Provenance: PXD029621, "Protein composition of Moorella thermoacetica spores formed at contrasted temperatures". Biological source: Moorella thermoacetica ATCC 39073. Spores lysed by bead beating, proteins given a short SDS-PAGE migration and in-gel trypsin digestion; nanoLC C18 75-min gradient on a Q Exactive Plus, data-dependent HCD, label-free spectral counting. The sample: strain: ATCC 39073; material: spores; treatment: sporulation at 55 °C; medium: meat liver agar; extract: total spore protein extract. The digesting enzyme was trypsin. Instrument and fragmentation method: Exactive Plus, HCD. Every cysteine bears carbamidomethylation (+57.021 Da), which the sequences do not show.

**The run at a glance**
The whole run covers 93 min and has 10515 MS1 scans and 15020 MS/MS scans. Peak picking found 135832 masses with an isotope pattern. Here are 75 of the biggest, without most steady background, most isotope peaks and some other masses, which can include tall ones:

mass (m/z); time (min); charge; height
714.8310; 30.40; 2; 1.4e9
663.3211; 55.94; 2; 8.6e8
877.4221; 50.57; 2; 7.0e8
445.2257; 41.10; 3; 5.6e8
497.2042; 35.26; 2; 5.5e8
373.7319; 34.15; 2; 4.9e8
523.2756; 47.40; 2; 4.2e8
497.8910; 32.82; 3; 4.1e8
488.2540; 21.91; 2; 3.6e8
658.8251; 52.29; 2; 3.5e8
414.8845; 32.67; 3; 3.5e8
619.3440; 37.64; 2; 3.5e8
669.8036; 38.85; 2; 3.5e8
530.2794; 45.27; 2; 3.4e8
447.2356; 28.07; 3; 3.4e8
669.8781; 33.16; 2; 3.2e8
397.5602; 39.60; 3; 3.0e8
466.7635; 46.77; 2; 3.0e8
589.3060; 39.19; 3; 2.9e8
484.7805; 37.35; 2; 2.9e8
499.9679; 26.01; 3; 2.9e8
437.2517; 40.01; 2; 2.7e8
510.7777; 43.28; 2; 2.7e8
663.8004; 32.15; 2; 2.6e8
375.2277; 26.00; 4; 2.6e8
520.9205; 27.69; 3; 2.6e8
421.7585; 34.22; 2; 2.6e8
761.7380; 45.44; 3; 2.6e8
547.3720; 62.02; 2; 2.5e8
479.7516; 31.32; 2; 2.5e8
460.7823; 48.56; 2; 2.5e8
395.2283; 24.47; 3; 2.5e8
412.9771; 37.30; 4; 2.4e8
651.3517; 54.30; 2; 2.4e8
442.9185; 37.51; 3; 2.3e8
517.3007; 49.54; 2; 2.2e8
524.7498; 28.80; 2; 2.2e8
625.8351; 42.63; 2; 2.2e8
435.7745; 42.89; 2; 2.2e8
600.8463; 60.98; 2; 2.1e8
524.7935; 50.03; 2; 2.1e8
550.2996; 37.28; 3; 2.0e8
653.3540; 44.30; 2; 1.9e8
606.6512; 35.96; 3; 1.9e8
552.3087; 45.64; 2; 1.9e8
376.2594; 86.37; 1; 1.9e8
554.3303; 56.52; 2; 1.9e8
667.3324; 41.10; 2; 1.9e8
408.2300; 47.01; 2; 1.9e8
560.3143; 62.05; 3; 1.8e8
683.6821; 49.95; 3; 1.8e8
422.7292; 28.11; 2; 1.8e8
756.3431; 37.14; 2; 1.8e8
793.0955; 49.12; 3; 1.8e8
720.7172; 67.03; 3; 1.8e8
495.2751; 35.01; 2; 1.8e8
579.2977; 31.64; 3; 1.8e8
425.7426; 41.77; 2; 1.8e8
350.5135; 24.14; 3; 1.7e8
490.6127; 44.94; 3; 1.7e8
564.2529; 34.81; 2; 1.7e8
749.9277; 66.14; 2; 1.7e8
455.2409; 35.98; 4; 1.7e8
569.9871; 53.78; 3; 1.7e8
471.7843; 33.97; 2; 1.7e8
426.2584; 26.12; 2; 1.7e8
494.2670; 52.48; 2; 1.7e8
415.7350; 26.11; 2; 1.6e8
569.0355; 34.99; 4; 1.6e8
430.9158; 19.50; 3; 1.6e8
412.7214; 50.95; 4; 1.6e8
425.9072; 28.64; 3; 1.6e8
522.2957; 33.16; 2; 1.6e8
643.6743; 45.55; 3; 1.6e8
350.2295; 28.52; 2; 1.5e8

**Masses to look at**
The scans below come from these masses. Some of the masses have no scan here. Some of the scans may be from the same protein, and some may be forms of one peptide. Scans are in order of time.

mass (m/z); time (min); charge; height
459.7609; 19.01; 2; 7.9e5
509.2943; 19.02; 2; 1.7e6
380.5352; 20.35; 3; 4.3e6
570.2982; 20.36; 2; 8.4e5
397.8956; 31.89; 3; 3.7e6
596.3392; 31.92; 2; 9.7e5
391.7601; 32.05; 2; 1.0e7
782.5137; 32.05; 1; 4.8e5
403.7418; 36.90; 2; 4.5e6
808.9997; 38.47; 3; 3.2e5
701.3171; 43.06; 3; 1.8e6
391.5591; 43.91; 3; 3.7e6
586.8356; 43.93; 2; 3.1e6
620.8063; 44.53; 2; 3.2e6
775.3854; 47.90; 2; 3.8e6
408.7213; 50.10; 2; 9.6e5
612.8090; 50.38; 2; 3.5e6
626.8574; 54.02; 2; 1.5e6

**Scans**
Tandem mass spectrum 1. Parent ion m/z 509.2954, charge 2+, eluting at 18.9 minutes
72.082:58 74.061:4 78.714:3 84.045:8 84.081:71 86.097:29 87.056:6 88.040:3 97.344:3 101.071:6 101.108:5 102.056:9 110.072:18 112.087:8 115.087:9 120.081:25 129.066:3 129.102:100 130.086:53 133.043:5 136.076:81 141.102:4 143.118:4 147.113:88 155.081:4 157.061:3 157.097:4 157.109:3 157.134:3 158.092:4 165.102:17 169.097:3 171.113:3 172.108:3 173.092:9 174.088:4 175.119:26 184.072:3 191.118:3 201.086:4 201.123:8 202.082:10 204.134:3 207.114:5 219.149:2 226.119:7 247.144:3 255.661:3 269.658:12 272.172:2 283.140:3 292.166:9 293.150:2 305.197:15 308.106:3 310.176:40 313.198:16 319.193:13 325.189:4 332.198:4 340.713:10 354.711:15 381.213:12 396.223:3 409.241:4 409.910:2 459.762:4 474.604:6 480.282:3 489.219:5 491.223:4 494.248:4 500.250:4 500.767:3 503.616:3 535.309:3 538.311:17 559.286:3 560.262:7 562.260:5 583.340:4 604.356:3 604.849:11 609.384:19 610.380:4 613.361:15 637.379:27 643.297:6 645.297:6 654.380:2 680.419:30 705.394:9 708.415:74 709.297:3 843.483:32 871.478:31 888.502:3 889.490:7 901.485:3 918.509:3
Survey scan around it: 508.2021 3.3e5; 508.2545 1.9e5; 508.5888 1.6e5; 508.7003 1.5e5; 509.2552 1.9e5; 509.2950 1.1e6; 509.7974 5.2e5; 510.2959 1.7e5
Matched peaks: y1+ = 147.11 | y2+ = 310.18 | y3+ = 381.21 | y4+ = 480.28 | y6+ = 705.39 | y8+ = 918.51 | y8++ = 459.76 | b2+ = 157.10 | b3+ = 313.20 | b5+ = 538.31 | b5++ = 269.66 | b6+ = 637.38 | b6++ = 319.19 | b7+ = 708.42 | b7++ = 354.71 | b8+ = 871.48 | y1-NH3+ = 130.09 | y2-H2O+ = 292.17 | y2-NH3+ = 293.15 | y8-NH3+ = 901.49 | a2+ = 129.10 | a6+ = 609.38 | a7+ = 680.42 | a8+ = 843.48 | VA-CO internal = 143.12 | VA internal = 171.11 | PQ internal = 226.12 | PQV internal = 325.19 | PQVA internal = 396.22 | PQVAY internal = 559.29 | immonium V = 72.08 | immonium Q-NH3 = 84.05 | immonium K-NH3 = 84.08 | immonium Q = 101.07 | immonium K = 101.11 | immonium R-NH3 = 112.09 | immonium Y = 136.08
Putative peptide: VGRPQVAYK
ID confidence: almost certain, 99%

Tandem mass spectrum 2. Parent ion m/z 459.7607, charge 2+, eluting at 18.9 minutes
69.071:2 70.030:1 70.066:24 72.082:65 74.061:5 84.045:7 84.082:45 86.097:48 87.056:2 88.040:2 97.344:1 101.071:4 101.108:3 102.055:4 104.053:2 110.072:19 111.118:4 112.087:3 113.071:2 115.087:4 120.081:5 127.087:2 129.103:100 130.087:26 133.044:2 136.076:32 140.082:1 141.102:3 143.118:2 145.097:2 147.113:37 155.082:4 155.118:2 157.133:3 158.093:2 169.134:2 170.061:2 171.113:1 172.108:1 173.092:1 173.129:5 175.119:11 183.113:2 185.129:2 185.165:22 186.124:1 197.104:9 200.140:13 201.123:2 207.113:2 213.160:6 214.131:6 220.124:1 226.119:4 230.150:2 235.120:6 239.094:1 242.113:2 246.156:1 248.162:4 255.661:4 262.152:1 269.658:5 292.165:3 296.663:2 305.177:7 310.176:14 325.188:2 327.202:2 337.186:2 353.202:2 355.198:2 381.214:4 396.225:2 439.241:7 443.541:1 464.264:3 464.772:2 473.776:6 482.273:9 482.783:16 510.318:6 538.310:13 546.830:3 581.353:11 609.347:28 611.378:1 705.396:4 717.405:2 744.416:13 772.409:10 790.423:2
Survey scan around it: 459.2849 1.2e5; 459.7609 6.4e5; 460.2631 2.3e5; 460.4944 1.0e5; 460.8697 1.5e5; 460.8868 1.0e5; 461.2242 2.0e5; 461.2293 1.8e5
Against scan 1, this peptide measures about 99.07 Da lighter. The two peak together, so the shorter may have broken off the longer in the ion source. The peaks in common include scan 1's y1+, y2+, y3+ and y6+. Shifted by that mass, divided by the ion's charge: scan 1's b3+ to 214.13 (b2+ here), b5+ to 439.24 (b4+ here), b5++ to 220.12 (b4++ here), b6+ to 538.31 (b5+ here), b6++ to 269.66 (b5++ here).
Matched peaks: y1+ = 147.11 | y2+ = 310.18 | y3+ = 381.21 | y6+ = 705.40 | y6++ = 353.20 | b2+ = 214.13 | b4+ = 439.24 | b4++ = 220.12 | b5+ = 538.31 | b5++ = 269.66 | b6+ = 609.35 | b6++ = 305.18 | b7+ = 772.41 | y1-H2O+ = 129.10 | y1-NH3+ = 130.09 | y2-H2O+ = 292.17 | b2-NH3+ = 197.10 | b6-NH3++ = 296.66 | a5+ = 510.32 | a6+ = 581.35 | a7+ = 744.42 | PQV internal = 325.19 | PQVA internal = 396.23 | immonium P = 70.07 | immonium V = 72.08 | immonium Q-NH3 = 84.05 | immonium K-NH3 = 84.08 | immonium Q = 101.07 | immonium K = 101.11 | immonium R-NH3 = 112.09 | immonium Y = 136.08
Putative peptide: GRPQVAYK
ID confidence: highly likely, 95%

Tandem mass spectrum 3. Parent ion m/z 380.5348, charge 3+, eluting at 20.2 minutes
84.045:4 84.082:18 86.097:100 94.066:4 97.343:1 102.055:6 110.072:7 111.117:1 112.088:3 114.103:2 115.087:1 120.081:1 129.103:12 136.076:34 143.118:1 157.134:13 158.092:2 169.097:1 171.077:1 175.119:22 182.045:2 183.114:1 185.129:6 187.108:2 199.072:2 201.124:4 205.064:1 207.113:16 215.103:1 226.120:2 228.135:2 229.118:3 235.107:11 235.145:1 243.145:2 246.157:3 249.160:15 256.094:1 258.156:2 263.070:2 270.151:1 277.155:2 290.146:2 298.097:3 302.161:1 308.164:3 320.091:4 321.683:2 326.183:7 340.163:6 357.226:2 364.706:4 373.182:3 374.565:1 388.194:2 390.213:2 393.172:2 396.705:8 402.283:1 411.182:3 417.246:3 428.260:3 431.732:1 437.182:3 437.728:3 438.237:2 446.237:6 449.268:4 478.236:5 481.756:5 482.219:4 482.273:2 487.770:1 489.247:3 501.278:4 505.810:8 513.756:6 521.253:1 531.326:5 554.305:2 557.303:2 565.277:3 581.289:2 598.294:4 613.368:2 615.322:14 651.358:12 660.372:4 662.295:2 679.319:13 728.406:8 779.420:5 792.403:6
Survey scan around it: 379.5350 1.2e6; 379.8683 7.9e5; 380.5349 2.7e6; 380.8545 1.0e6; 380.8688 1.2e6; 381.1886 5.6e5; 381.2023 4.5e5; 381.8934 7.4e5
Matched peaks: y1+ = 175.12 | y2+ = 290.15 | y3+ = 437.18 | y4+ = 565.28 | y5+ = 679.32 | y5++ = 340.16 | y6+ = 792.40 | y6++ = 396.71 | y7++ = 478.24 | y8++ = 513.76 | b2+ = 185.13 | y1-NH3+ = 158.09 | y3-CH4SO+ = 373.18 | y4-CH4SO+ = 501.28 | y5-CH4SO+ = 615.32 | y5-NH3+ = 662.30 | y5-CH4SO++ = 308.16 | y6-CH4SO+ = 728.41 | y6-CH4SO++ = 364.71 | y6-NH3++ = 388.19 | y7-CH4SO++ = 446.24 | y8-CH4SO++ = 481.76 | b5-H2O+ = 557.30 | a2+ = 157.13 | AY-CO internal = 207.11 | IN internal = 228.14 | AY internal = 235.11 | NK internal = 243.15 | YI-CO internal = 249.16 | M[+15.9949]D internal = 263.07 | YI internal = 277.16 | immonium K-NH3 = 84.08 | immonium L/I = 86.10 | immonium R-NH3 = 112.09 | immonium Y = 136.08
Putative peptide: IAYINKM[+15.9949]DR
ID confidence: almost certain, 99%

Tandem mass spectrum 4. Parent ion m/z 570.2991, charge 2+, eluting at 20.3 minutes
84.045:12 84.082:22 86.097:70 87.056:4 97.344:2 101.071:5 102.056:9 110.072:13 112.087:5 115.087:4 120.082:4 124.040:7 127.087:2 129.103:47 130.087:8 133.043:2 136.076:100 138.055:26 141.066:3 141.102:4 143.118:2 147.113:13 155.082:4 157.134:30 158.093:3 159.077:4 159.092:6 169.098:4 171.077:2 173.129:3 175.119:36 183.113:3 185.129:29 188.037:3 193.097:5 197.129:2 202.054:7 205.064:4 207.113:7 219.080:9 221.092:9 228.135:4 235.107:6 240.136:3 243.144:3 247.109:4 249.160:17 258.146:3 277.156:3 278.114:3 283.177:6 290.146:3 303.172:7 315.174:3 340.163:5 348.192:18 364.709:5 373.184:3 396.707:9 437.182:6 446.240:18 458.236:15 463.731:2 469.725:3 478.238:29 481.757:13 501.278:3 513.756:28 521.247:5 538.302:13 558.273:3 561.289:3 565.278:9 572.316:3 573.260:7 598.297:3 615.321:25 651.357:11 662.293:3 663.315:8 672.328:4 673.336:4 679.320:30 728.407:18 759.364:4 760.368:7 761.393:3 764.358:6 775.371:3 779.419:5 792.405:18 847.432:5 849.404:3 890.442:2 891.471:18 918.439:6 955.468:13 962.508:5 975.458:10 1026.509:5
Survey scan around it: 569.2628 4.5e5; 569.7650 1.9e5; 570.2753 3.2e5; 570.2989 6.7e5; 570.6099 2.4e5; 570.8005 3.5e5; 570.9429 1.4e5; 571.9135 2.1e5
Same neutral mass as scan 3, in a different charge state and at about the same time. Shared peaks include scan 3's y3+, y4+, y5+, y5++, y6+, y6++, y7++ and y8++.
Matched peaks: y1+ = 175.12 | y2+ = 290.15 | y3+ = 437.18 | y4+ = 565.28 | y5+ = 679.32 | y5++ = 340.16 | y6+ = 792.41 | y6++ = 396.71 | y7+ = 955.47 | y7++ = 478.24 | y8+ = 1026.51 | y8++ = 513.76 | b2+ = 185.13 | b3+ = 348.19 | y1-NH3+ = 158.09 | y3-CH4SO+ = 373.18 | y4-CH4SO+ = 501.28 | y5-CH4SO+ = 615.32 | y5-NH3+ = 662.29 | y6-CH4SO+ = 728.41 | y6-NH3+ = 775.37 | y6-CH4SO++ = 364.71 | y7-CH4SO+ = 891.47 | y7-CH4SO++ = 446.24 | y7-NH3++ = 469.73 | y8-CH4SO+ = 962.51 | y8-CH4SO++ = 481.76 | a2+ = 157.13 | precursor-CH4SO++ = 538.30 | precursor-H2O++ = 561.29 | AY-CO internal = 207.11 | IN internal = 228.14 | AY internal = 235.11 | NK internal = 243.14 | YI-CO internal = 249.16 | YI internal = 277.16 | immonium K-NH3 = 84.08 | immonium L/I = 86.10 | immonium N = 87.06 | immonium R-NH3 = 112.09 | immonium Y = 136.08
Putative peptide: IAYINKM[+15.9949]DR
ID confidence: almost certain, 99%

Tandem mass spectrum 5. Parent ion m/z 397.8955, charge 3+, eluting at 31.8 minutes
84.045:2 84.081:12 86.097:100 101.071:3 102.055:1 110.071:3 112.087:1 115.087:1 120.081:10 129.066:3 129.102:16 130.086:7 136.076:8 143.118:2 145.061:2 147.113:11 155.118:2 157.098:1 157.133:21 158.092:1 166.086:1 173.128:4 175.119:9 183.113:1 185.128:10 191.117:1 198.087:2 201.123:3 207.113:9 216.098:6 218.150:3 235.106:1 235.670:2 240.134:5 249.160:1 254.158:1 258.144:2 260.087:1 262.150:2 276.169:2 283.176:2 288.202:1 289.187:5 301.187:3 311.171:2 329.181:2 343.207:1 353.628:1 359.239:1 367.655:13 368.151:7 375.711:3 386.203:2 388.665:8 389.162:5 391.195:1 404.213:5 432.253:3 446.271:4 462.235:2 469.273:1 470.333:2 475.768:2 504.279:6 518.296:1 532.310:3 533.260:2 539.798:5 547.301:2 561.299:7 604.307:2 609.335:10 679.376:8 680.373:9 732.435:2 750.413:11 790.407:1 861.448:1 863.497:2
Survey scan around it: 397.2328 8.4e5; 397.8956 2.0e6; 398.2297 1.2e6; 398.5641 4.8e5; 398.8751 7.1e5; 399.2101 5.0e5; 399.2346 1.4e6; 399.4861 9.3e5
Matched peaks: y1+ = 147.11 | y2+ = 218.15 | y3+ = 289.19 | y4+ = 404.21 | y5+ = 532.31 | y6+ = 679.38 | y7+ = 750.41 | y7++ = 375.71 | y8+ = 863.50 | y8++ = 432.25 | y9++ = 475.77 | y10++ = 504.28 | y11++ = 539.80 | b2+ = 185.13 | b4+ = 329.18 | y1-H2O+ = 129.10 | y1-NH3+ = 130.09 | y2-NH3+ = 201.12 | y4-H2O+ = 386.20 | y5-NH3++ = 258.14 | b4-H2O+ = 311.17 | a2+ = 157.13 | a4+ = 301.19 | AG-CO internal = 101.07 | AG internal = 129.07 | GS internal = 145.06 | AGS-H2O internal = 198.09 | AGS internal = 216.10 | FK internal = 276.17 | FKD internal = 391.20 | AFKD internal = 462.24 | immonium K-NH3 = 84.08 | immonium L/I = 86.10 | immonium F = 120.08
Putative peptide: IAGSLAFKDAAK
ID confidence: almost certain, 99%

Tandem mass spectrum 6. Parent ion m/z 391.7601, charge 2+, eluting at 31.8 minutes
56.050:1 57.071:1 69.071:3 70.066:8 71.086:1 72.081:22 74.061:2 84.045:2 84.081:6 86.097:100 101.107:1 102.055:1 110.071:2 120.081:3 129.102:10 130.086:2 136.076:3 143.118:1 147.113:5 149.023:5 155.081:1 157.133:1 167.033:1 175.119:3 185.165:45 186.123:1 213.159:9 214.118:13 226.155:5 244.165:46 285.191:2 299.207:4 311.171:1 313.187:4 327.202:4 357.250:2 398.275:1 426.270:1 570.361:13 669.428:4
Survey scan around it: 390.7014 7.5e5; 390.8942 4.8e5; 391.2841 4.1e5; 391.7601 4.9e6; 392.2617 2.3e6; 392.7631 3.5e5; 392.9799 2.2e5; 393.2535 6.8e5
Matched peaks: y1+ = 147.11 | y2+ = 244.17 | y3+ = 357.25 | y6+ = 570.36 | y7+ = 669.43 | b2+ = 213.16 | b4+ = 327.20 | b5+ = 426.27 | y1-H2O+ = 129.10 | y1-NH3+ = 130.09 | y2-H2O+ = 226.16 | a2+ = 185.17 | a4+ = 299.21 | a5+ = 398.28 | VGG internal = 214.12 | VGGV internal = 313.19 | immonium P = 70.07 | immonium V = 72.08 | immonium K-NH3 = 84.08 | immonium L/I = 86.10 | immonium K = 101.11
Putative peptide: IVGGVIPK
ID confidence: almost certain, 99%

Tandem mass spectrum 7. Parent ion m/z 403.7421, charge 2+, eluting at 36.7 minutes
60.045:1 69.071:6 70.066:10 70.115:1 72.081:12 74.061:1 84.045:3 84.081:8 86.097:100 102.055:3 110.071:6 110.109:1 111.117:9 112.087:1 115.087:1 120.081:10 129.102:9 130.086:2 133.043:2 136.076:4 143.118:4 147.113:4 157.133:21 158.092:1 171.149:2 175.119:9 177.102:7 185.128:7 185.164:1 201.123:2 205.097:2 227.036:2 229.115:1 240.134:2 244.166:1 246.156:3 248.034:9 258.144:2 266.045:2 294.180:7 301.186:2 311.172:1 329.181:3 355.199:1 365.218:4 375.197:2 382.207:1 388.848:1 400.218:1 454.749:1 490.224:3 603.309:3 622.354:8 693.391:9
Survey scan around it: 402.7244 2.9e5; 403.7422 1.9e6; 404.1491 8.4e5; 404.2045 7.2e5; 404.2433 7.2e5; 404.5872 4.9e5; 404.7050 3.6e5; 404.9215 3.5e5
Compared with scan 5, the neutral mass is about 385.20 Da lighter. Shared peaks include that scan's b2+, b4+ and y1+. Shifted by that mass: scan 5's y6+ to 294.18 (y2+ here), y7+ to 365.22 (y3+ here).
Matched peaks: y1+ = 147.11 | y2+ = 294.18 | y3+ = 365.22 | y6+ = 622.35 | y7+ = 693.39 | b2+ = 185.13 | b4+ = 329.18 | y1-H2O+ = 129.10 | y1-NH3+ = 130.09 | b4-H2O+ = 311.17 | a2+ = 157.13 | a4+ = 301.19 | SL internal = 201.12 | GSL-H2O internal = 240.13 | GSL internal = 258.14 | immonium S = 60.05 | immonium K-NH3 = 84.08 | immonium L/I = 86.10 | immonium F = 120.08
Putative peptide: IAGSLAFK
ID confidence: almost certain, 99%

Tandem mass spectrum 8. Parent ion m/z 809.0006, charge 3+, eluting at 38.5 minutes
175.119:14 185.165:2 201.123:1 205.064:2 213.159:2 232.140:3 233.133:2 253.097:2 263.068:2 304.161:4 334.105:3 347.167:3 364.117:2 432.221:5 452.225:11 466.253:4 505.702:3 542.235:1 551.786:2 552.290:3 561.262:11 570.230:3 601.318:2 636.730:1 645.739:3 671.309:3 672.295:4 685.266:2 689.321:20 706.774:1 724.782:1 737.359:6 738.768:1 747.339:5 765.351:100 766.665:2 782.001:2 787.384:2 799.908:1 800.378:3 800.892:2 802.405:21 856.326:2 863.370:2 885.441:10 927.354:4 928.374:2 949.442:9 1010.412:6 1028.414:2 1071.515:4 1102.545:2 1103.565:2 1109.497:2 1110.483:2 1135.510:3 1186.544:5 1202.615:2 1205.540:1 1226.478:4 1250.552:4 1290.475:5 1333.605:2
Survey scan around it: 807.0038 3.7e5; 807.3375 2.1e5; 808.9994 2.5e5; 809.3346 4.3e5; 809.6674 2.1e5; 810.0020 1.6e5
Matched peaks: y1+ = 175.12 | y2+ = 304.16 | y3+ = 432.22 | y4+ = 561.26 | y5+ = 689.32 | y6+ = 802.41 | y15++ = 928.37 | b2+ = 205.06 | b3+ = 334.11 | b5+ = 570.23 | b6+ = 685.27 | b8+ = 856.33 | b9+ = 927.35 | b10+ = 1028.41 | y5-H2O+ = 671.31 | y5-NH3+ = 672.30 | b10-H2O++ = 505.70 | a5+ = 542.24
Putative peptide: M[+15.9949]GEVHDGNATM[+31.9898]DWMIQEQER
ID confidence: about even, 45%
Alternative assignments: M[+15.9949]GEVHDGNATMDW[+31.9898]MIQEQER [less likely, 35%]; M[+15.9949]GEVHDGNATMDWM[+31.9898]IQEQER [less likely, 10%]

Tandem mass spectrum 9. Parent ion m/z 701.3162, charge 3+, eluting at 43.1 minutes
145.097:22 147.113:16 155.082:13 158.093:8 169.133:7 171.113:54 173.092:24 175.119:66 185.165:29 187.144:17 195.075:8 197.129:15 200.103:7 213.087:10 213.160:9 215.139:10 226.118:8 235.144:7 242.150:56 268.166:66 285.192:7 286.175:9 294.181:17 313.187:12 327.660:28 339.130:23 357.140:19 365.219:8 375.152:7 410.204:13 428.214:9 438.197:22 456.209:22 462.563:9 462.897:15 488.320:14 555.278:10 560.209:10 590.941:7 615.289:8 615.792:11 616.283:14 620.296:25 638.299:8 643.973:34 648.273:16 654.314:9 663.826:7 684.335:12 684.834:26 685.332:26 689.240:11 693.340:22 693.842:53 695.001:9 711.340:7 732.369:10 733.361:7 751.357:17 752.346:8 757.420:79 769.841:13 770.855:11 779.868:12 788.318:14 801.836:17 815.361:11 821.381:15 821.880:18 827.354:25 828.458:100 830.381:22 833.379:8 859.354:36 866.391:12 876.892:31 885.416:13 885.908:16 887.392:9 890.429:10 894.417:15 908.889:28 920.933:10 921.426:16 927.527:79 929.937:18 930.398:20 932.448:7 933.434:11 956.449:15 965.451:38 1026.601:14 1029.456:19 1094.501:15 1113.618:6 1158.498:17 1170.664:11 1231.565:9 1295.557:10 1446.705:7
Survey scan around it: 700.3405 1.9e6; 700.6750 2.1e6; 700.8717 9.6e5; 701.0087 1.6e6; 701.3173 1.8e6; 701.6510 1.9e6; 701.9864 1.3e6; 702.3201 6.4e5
Matched peaks: y1+ = 147.11 | y2+ = 294.18 | y3+ = 365.22 | y7+ = 815.36 | y9+ = 1029.46 | y10+ = 1158.50 | y11+ = 1295.56 | y14++ = 801.84 | y15++ = 859.35 | y16++ = 908.89 | b2+ = 173.09 | b3+ = 286.18 | y7-CH4SO+ = 751.36 | y8-CH4SO+ = 866.39 | y9-CH4SO+ = 965.45 | y10-CH4SO+ = 1094.50 | y11-CH4SO+ = 1231.57 | y14-CH4SO++ = 769.84 | y15-CH4SO++ = 827.35 | y16-CH4SO++ = 876.89 | b2-H2O+ = 155.08 | b3-H2O+ = 268.17 | a2+ = 145.10
Putative peptide: ATLVDGSYHEVDSSEM[+15.9949]AFK
ID confidence: almost certain, 99%

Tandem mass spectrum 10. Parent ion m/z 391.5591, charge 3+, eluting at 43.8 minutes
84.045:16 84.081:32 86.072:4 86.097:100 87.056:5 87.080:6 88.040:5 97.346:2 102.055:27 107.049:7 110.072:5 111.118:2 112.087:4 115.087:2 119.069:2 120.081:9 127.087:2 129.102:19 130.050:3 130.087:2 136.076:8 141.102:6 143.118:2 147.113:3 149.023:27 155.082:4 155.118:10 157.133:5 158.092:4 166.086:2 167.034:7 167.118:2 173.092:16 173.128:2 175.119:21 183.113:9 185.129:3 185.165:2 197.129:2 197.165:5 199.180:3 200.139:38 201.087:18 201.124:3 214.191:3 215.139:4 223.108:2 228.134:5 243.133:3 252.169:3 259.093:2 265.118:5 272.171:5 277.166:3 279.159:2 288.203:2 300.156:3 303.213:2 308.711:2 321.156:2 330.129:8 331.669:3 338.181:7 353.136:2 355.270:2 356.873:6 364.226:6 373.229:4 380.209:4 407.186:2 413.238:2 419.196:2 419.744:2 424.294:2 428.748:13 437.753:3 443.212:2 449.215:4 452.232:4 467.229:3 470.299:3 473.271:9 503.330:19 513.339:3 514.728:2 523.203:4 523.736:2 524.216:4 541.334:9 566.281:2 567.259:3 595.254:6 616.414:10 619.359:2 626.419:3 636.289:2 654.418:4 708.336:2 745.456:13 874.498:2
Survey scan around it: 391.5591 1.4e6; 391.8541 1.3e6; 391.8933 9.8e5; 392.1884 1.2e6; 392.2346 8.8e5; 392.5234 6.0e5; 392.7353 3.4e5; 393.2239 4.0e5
Matched peaks: y1+ = 175.12 | y2+ = 303.21 | y4+ = 503.33 | y4++ = 252.17 | y5+ = 616.41 | y5++ = 308.71 | y6+ = 745.46 | y6++ = 373.23 | y7+ = 874.50 | y7++ = 437.75 | y8++ = 473.27 | b2+ = 228.13 | y1-NH3+ = 158.09 | y6-H2O++ = 364.23 | y7-H2O++ = 428.75 | a1+ = 87.06 | a2+ = 200.14 | AEE internal = 330.13 | IAEE internal = 443.21 | immonium E-H2O = 84.05 | immonium K-NH3 = 84.08 | immonium L/I = 86.10 | immonium E = 102.06 | immonium R-NH3 = 112.09
Putative peptide: NIAEEIISKR
ID confidence: almost certain, 99%

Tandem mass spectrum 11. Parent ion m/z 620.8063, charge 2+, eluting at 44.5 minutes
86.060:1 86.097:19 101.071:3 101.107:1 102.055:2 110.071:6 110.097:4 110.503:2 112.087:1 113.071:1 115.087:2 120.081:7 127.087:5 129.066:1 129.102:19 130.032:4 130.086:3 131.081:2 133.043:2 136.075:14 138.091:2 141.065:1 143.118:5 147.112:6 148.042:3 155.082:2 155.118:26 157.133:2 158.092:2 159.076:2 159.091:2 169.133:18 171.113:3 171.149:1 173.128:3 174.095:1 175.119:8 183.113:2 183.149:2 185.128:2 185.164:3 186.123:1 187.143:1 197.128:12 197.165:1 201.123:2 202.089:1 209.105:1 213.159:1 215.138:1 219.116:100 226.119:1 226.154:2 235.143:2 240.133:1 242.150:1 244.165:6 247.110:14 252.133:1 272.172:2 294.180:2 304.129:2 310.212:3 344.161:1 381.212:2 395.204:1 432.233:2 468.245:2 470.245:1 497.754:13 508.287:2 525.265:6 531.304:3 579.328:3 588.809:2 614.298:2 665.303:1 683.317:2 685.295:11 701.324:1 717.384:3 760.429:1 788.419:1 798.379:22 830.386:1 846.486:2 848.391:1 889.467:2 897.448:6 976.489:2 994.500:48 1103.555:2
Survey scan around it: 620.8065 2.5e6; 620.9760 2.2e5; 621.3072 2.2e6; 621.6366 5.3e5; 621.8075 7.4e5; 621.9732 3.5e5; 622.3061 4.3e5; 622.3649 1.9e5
Matched peaks: y1+ = 147.11 | y2+ = 294.18 | y3+ = 381.21 | y4+ = 468.25 | y5+ = 525.27 | y6+ = 685.30 | y7+ = 798.38 | y8+ = 897.45 | y9+ = 994.50 | y9++ = 497.75 | b2+ = 247.11 | b3+ = 344.16 | y1-H2O+ = 129.10 | y1-NH3+ = 130.09 | y9-H2O+ = 976.49 | b2-CH4SO+ = 183.11 | a2+ = 219.12 | precursor-CH4SO++ = 588.81 | VP-CO internal = 169.13 | VL-CO internal = 185.16 | VP internal = 197.13 | VL internal = 213.16 | PVL internal = 310.21 | PVLC internal = 470.25 | PVLCGS internal = 614.30 | immonium L/I = 86.10 | immonium K = 101.11 | immonium F = 120.08 | immonium C(cam) = 133.04
Putative peptide: M[+15.9949]VPVLCGSSFK
ID confidence: almost certain, 99%

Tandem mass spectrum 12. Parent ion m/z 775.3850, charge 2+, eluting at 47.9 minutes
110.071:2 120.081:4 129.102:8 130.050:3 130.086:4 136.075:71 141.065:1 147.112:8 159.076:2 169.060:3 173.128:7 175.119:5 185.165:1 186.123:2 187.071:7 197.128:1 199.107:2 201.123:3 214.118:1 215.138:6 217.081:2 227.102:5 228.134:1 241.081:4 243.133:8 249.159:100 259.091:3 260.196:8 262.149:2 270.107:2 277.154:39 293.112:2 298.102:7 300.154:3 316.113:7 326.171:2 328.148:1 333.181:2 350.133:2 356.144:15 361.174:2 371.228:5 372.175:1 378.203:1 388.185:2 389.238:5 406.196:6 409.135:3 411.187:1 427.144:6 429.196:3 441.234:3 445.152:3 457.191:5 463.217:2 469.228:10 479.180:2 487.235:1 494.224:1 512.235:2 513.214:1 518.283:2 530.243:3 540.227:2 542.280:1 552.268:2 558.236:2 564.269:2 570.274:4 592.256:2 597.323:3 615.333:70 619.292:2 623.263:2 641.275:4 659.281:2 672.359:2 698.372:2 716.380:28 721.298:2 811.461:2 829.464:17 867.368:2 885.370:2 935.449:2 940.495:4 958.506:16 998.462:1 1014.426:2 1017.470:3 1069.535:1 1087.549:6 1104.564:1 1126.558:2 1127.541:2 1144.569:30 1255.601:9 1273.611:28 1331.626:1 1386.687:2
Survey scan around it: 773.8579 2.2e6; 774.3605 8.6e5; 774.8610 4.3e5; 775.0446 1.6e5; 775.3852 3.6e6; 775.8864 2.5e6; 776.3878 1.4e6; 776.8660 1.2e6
Matched peaks: y1+ = 147.11 | y2+ = 260.20 | y3+ = 389.24 | y4+ = 518.28 | y5+ = 615.33 | y6+ = 716.38 | y7+ = 829.46 | y8+ = 958.51 | y9+ = 1087.55 | y10+ = 1144.57 | y11+ = 1273.61 | y12+ = 1386.69 | b2+ = 277.15 | b3+ = 406.20 | b4+ = 463.22 | b5+ = 592.26 | b6+ = 721.30 | y1-H2O+ = 129.10 | y1-NH3+ = 130.09 | y3-H2O+ = 371.23 | y5-H2O+ = 597.32 | y6-H2O+ = 698.37 | y7-H2O+ = 811.46 | y8-H2O+ = 940.50 | y9-H2O+ = 1069.54 | y10-H2O+ = 1126.56 | y10-NH3+ = 1127.54 | y11-H2O+ = 1255.60 | b3-H2O+ = 388.19 | a2+ = 249.16 | a3+ = 378.20 | a5+ = 564.27 | EG-CO internal = 159.08 | EG-H2O internal = 169.06 | EG internal = 187.07 | LT-H2O internal = 197.13 | TP internal = 199.11 | LT internal = 215.14 | PE internal = 227.10 | EE-H2O internal = 241.08 | LE internal = 243.13 | EE internal = 259.09 | EGE-H2O internal = 298.10 | LEG internal = 300.15 | EGE internal = 316.11 | TPE internal = 328.15 | PEE internal = 356.14 | EEL internal = 372.18 | LEGE internal = 429.20 | ELTP internal = 441.23 | EGEE internal = 445.15 | TPEE internal = 457.19 | PEEI internal = 469.23 | immonium Y = 136.08
Putative peptide: YLEGEELTPEEIK
ID confidence: almost certain, 99%

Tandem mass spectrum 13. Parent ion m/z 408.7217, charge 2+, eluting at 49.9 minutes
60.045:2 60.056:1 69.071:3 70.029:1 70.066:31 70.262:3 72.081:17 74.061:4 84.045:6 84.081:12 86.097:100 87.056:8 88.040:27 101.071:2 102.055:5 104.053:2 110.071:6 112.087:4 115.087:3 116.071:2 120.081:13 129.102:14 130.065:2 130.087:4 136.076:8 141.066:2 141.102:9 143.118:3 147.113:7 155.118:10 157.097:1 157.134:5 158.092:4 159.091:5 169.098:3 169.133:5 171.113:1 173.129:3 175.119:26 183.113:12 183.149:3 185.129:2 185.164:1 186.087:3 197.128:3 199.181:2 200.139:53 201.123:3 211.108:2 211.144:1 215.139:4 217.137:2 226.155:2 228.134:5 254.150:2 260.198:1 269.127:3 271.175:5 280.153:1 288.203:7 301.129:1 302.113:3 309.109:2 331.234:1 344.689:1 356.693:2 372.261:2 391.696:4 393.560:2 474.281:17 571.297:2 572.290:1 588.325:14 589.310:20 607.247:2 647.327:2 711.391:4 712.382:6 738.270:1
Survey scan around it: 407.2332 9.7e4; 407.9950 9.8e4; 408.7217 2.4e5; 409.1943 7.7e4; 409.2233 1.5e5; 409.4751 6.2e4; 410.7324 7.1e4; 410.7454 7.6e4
Matched peaks: -
Putative peptide: no reliable match

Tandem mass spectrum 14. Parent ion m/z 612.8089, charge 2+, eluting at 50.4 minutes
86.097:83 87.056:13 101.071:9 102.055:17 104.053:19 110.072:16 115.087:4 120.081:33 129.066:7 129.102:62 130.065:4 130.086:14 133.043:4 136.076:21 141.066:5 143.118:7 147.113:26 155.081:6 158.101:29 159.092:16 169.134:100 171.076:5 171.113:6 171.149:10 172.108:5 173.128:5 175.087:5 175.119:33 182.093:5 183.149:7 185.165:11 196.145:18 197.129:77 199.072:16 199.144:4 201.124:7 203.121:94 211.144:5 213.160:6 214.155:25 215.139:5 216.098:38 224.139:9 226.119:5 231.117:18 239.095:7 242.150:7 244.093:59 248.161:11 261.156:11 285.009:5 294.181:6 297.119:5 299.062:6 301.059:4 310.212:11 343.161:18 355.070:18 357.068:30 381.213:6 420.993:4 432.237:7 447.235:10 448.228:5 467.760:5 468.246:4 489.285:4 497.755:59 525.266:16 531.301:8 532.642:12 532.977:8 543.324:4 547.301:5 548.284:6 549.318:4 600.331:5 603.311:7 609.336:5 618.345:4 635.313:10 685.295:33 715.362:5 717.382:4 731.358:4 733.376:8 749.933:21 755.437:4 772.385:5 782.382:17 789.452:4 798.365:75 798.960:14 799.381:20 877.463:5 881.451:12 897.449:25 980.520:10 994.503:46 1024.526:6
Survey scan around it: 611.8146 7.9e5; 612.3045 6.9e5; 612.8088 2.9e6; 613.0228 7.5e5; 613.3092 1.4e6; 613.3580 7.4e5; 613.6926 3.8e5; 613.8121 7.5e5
Against scan 11, the neutral mass is about 15.99 Da lighter. Shared peaks include that scan's y2+, y3+, y4+, y5+, y6+, y8+, y9+ and y9++. Shifted by that mass: that scan's b2+ to 231.12.
Matched peaks: y1+ = 147.11 | y2+ = 294.18 | y3+ = 381.21 | y4+ = 468.25 | y5+ = 525.27 | y6+ = 685.30 | y8+ = 897.45 | y9+ = 994.50 | y9++ = 497.76 | b2+ = 231.12 | y1-H2O+ = 129.10 | y1-NH3+ = 130.09 | a2+ = 203.12 | PVL internal = 310.21 | immonium L/I = 86.10 | immonium M = 104.05 | immonium F = 120.08 | immonium C(cam) = 133.04
Putative peptide: MVPVLCGSSFK
ID confidence: almost certain, 99%

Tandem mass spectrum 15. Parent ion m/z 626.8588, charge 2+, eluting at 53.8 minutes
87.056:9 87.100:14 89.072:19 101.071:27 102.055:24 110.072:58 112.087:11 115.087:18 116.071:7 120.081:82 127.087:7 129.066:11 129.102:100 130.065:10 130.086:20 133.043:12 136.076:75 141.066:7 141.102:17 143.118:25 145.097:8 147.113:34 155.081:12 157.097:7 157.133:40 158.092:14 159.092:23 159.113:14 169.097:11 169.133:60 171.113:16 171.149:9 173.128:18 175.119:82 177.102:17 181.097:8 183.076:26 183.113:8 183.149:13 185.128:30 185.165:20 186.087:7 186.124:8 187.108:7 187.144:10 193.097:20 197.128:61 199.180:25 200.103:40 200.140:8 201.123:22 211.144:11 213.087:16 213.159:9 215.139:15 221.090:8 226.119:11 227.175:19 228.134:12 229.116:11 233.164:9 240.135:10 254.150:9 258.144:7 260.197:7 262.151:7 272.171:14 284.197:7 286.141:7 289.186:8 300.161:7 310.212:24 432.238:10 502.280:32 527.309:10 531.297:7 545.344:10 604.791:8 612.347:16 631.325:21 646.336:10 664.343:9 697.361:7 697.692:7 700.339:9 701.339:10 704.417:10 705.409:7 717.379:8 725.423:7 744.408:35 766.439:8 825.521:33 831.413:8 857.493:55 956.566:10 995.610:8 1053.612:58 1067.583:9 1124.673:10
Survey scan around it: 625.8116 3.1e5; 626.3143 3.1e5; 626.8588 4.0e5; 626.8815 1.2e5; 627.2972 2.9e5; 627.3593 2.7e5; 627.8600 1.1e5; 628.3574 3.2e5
Matched peaks: y1+ = 175.12 | y4+ = 502.28 | y5+ = 631.33 | y6+ = 744.41 | y7+ = 857.49 | y8+ = 956.57 | y9+ = 1053.61 | y9++ = 527.31 | b2+ = 200.10 | y1-NH3+ = 158.09 | b2-NH3+ = 183.08 | PVL internal = 310.21 | immonium Q = 101.07 | immonium E = 102.06 | immonium R-NH3 = 112.09
Putative peptide: AQPVLLEPVMR
ID confidence: almost certain, 99%

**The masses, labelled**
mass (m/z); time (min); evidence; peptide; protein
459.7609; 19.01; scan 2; GRPQVAYK; fusA
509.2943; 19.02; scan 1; VGRPQVAYK; fusA
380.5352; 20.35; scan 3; IAYINKM[+15.9949]DR; fusA
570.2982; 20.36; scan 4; IAYINKM[+15.9949]DR; fusA
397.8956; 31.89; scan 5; IAGSLAFKDAAK; fusA
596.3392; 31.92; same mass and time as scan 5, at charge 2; IAGSLAFKDAAK; fusA
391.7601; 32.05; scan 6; IVGGVIPK; fusA
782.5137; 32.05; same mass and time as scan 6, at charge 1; IVGGVIPK; fusA
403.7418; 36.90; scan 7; IAGSLAFK; fusA
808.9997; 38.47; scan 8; M[+15.9949]GEVHDGNATM[+31.9898]DWMIQEQER (site uncertain); fusA
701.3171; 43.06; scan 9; ATLVDGSYHEVDSSEM[+15.9949]AFK; fusA
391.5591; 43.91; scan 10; NIAEEIISKR; fusA
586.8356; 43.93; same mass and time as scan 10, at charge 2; NIAEEIISKR; fusA
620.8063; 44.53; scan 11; M[+15.9949]VPVLCGSSFK; fusA
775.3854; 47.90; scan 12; YLEGEELTPEEIK; fusA
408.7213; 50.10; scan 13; no label; -
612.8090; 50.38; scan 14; MVPVLCGSSFK; fusA
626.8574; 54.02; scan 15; AQPVLLEPVMR; fusA

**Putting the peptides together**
- Scans 1, 2, 3, 4, 5, 6, 7, 8, 9, 10, 11, 12, 14 and 15: 12 peptides of Elongation factor G (fusA, Q2RFP4). These scans cover residues 40-59, 131-139, 229-241, 253-263, 474-482, 527-534, 563-593, 595-605 and 680-689 of its 692 residues.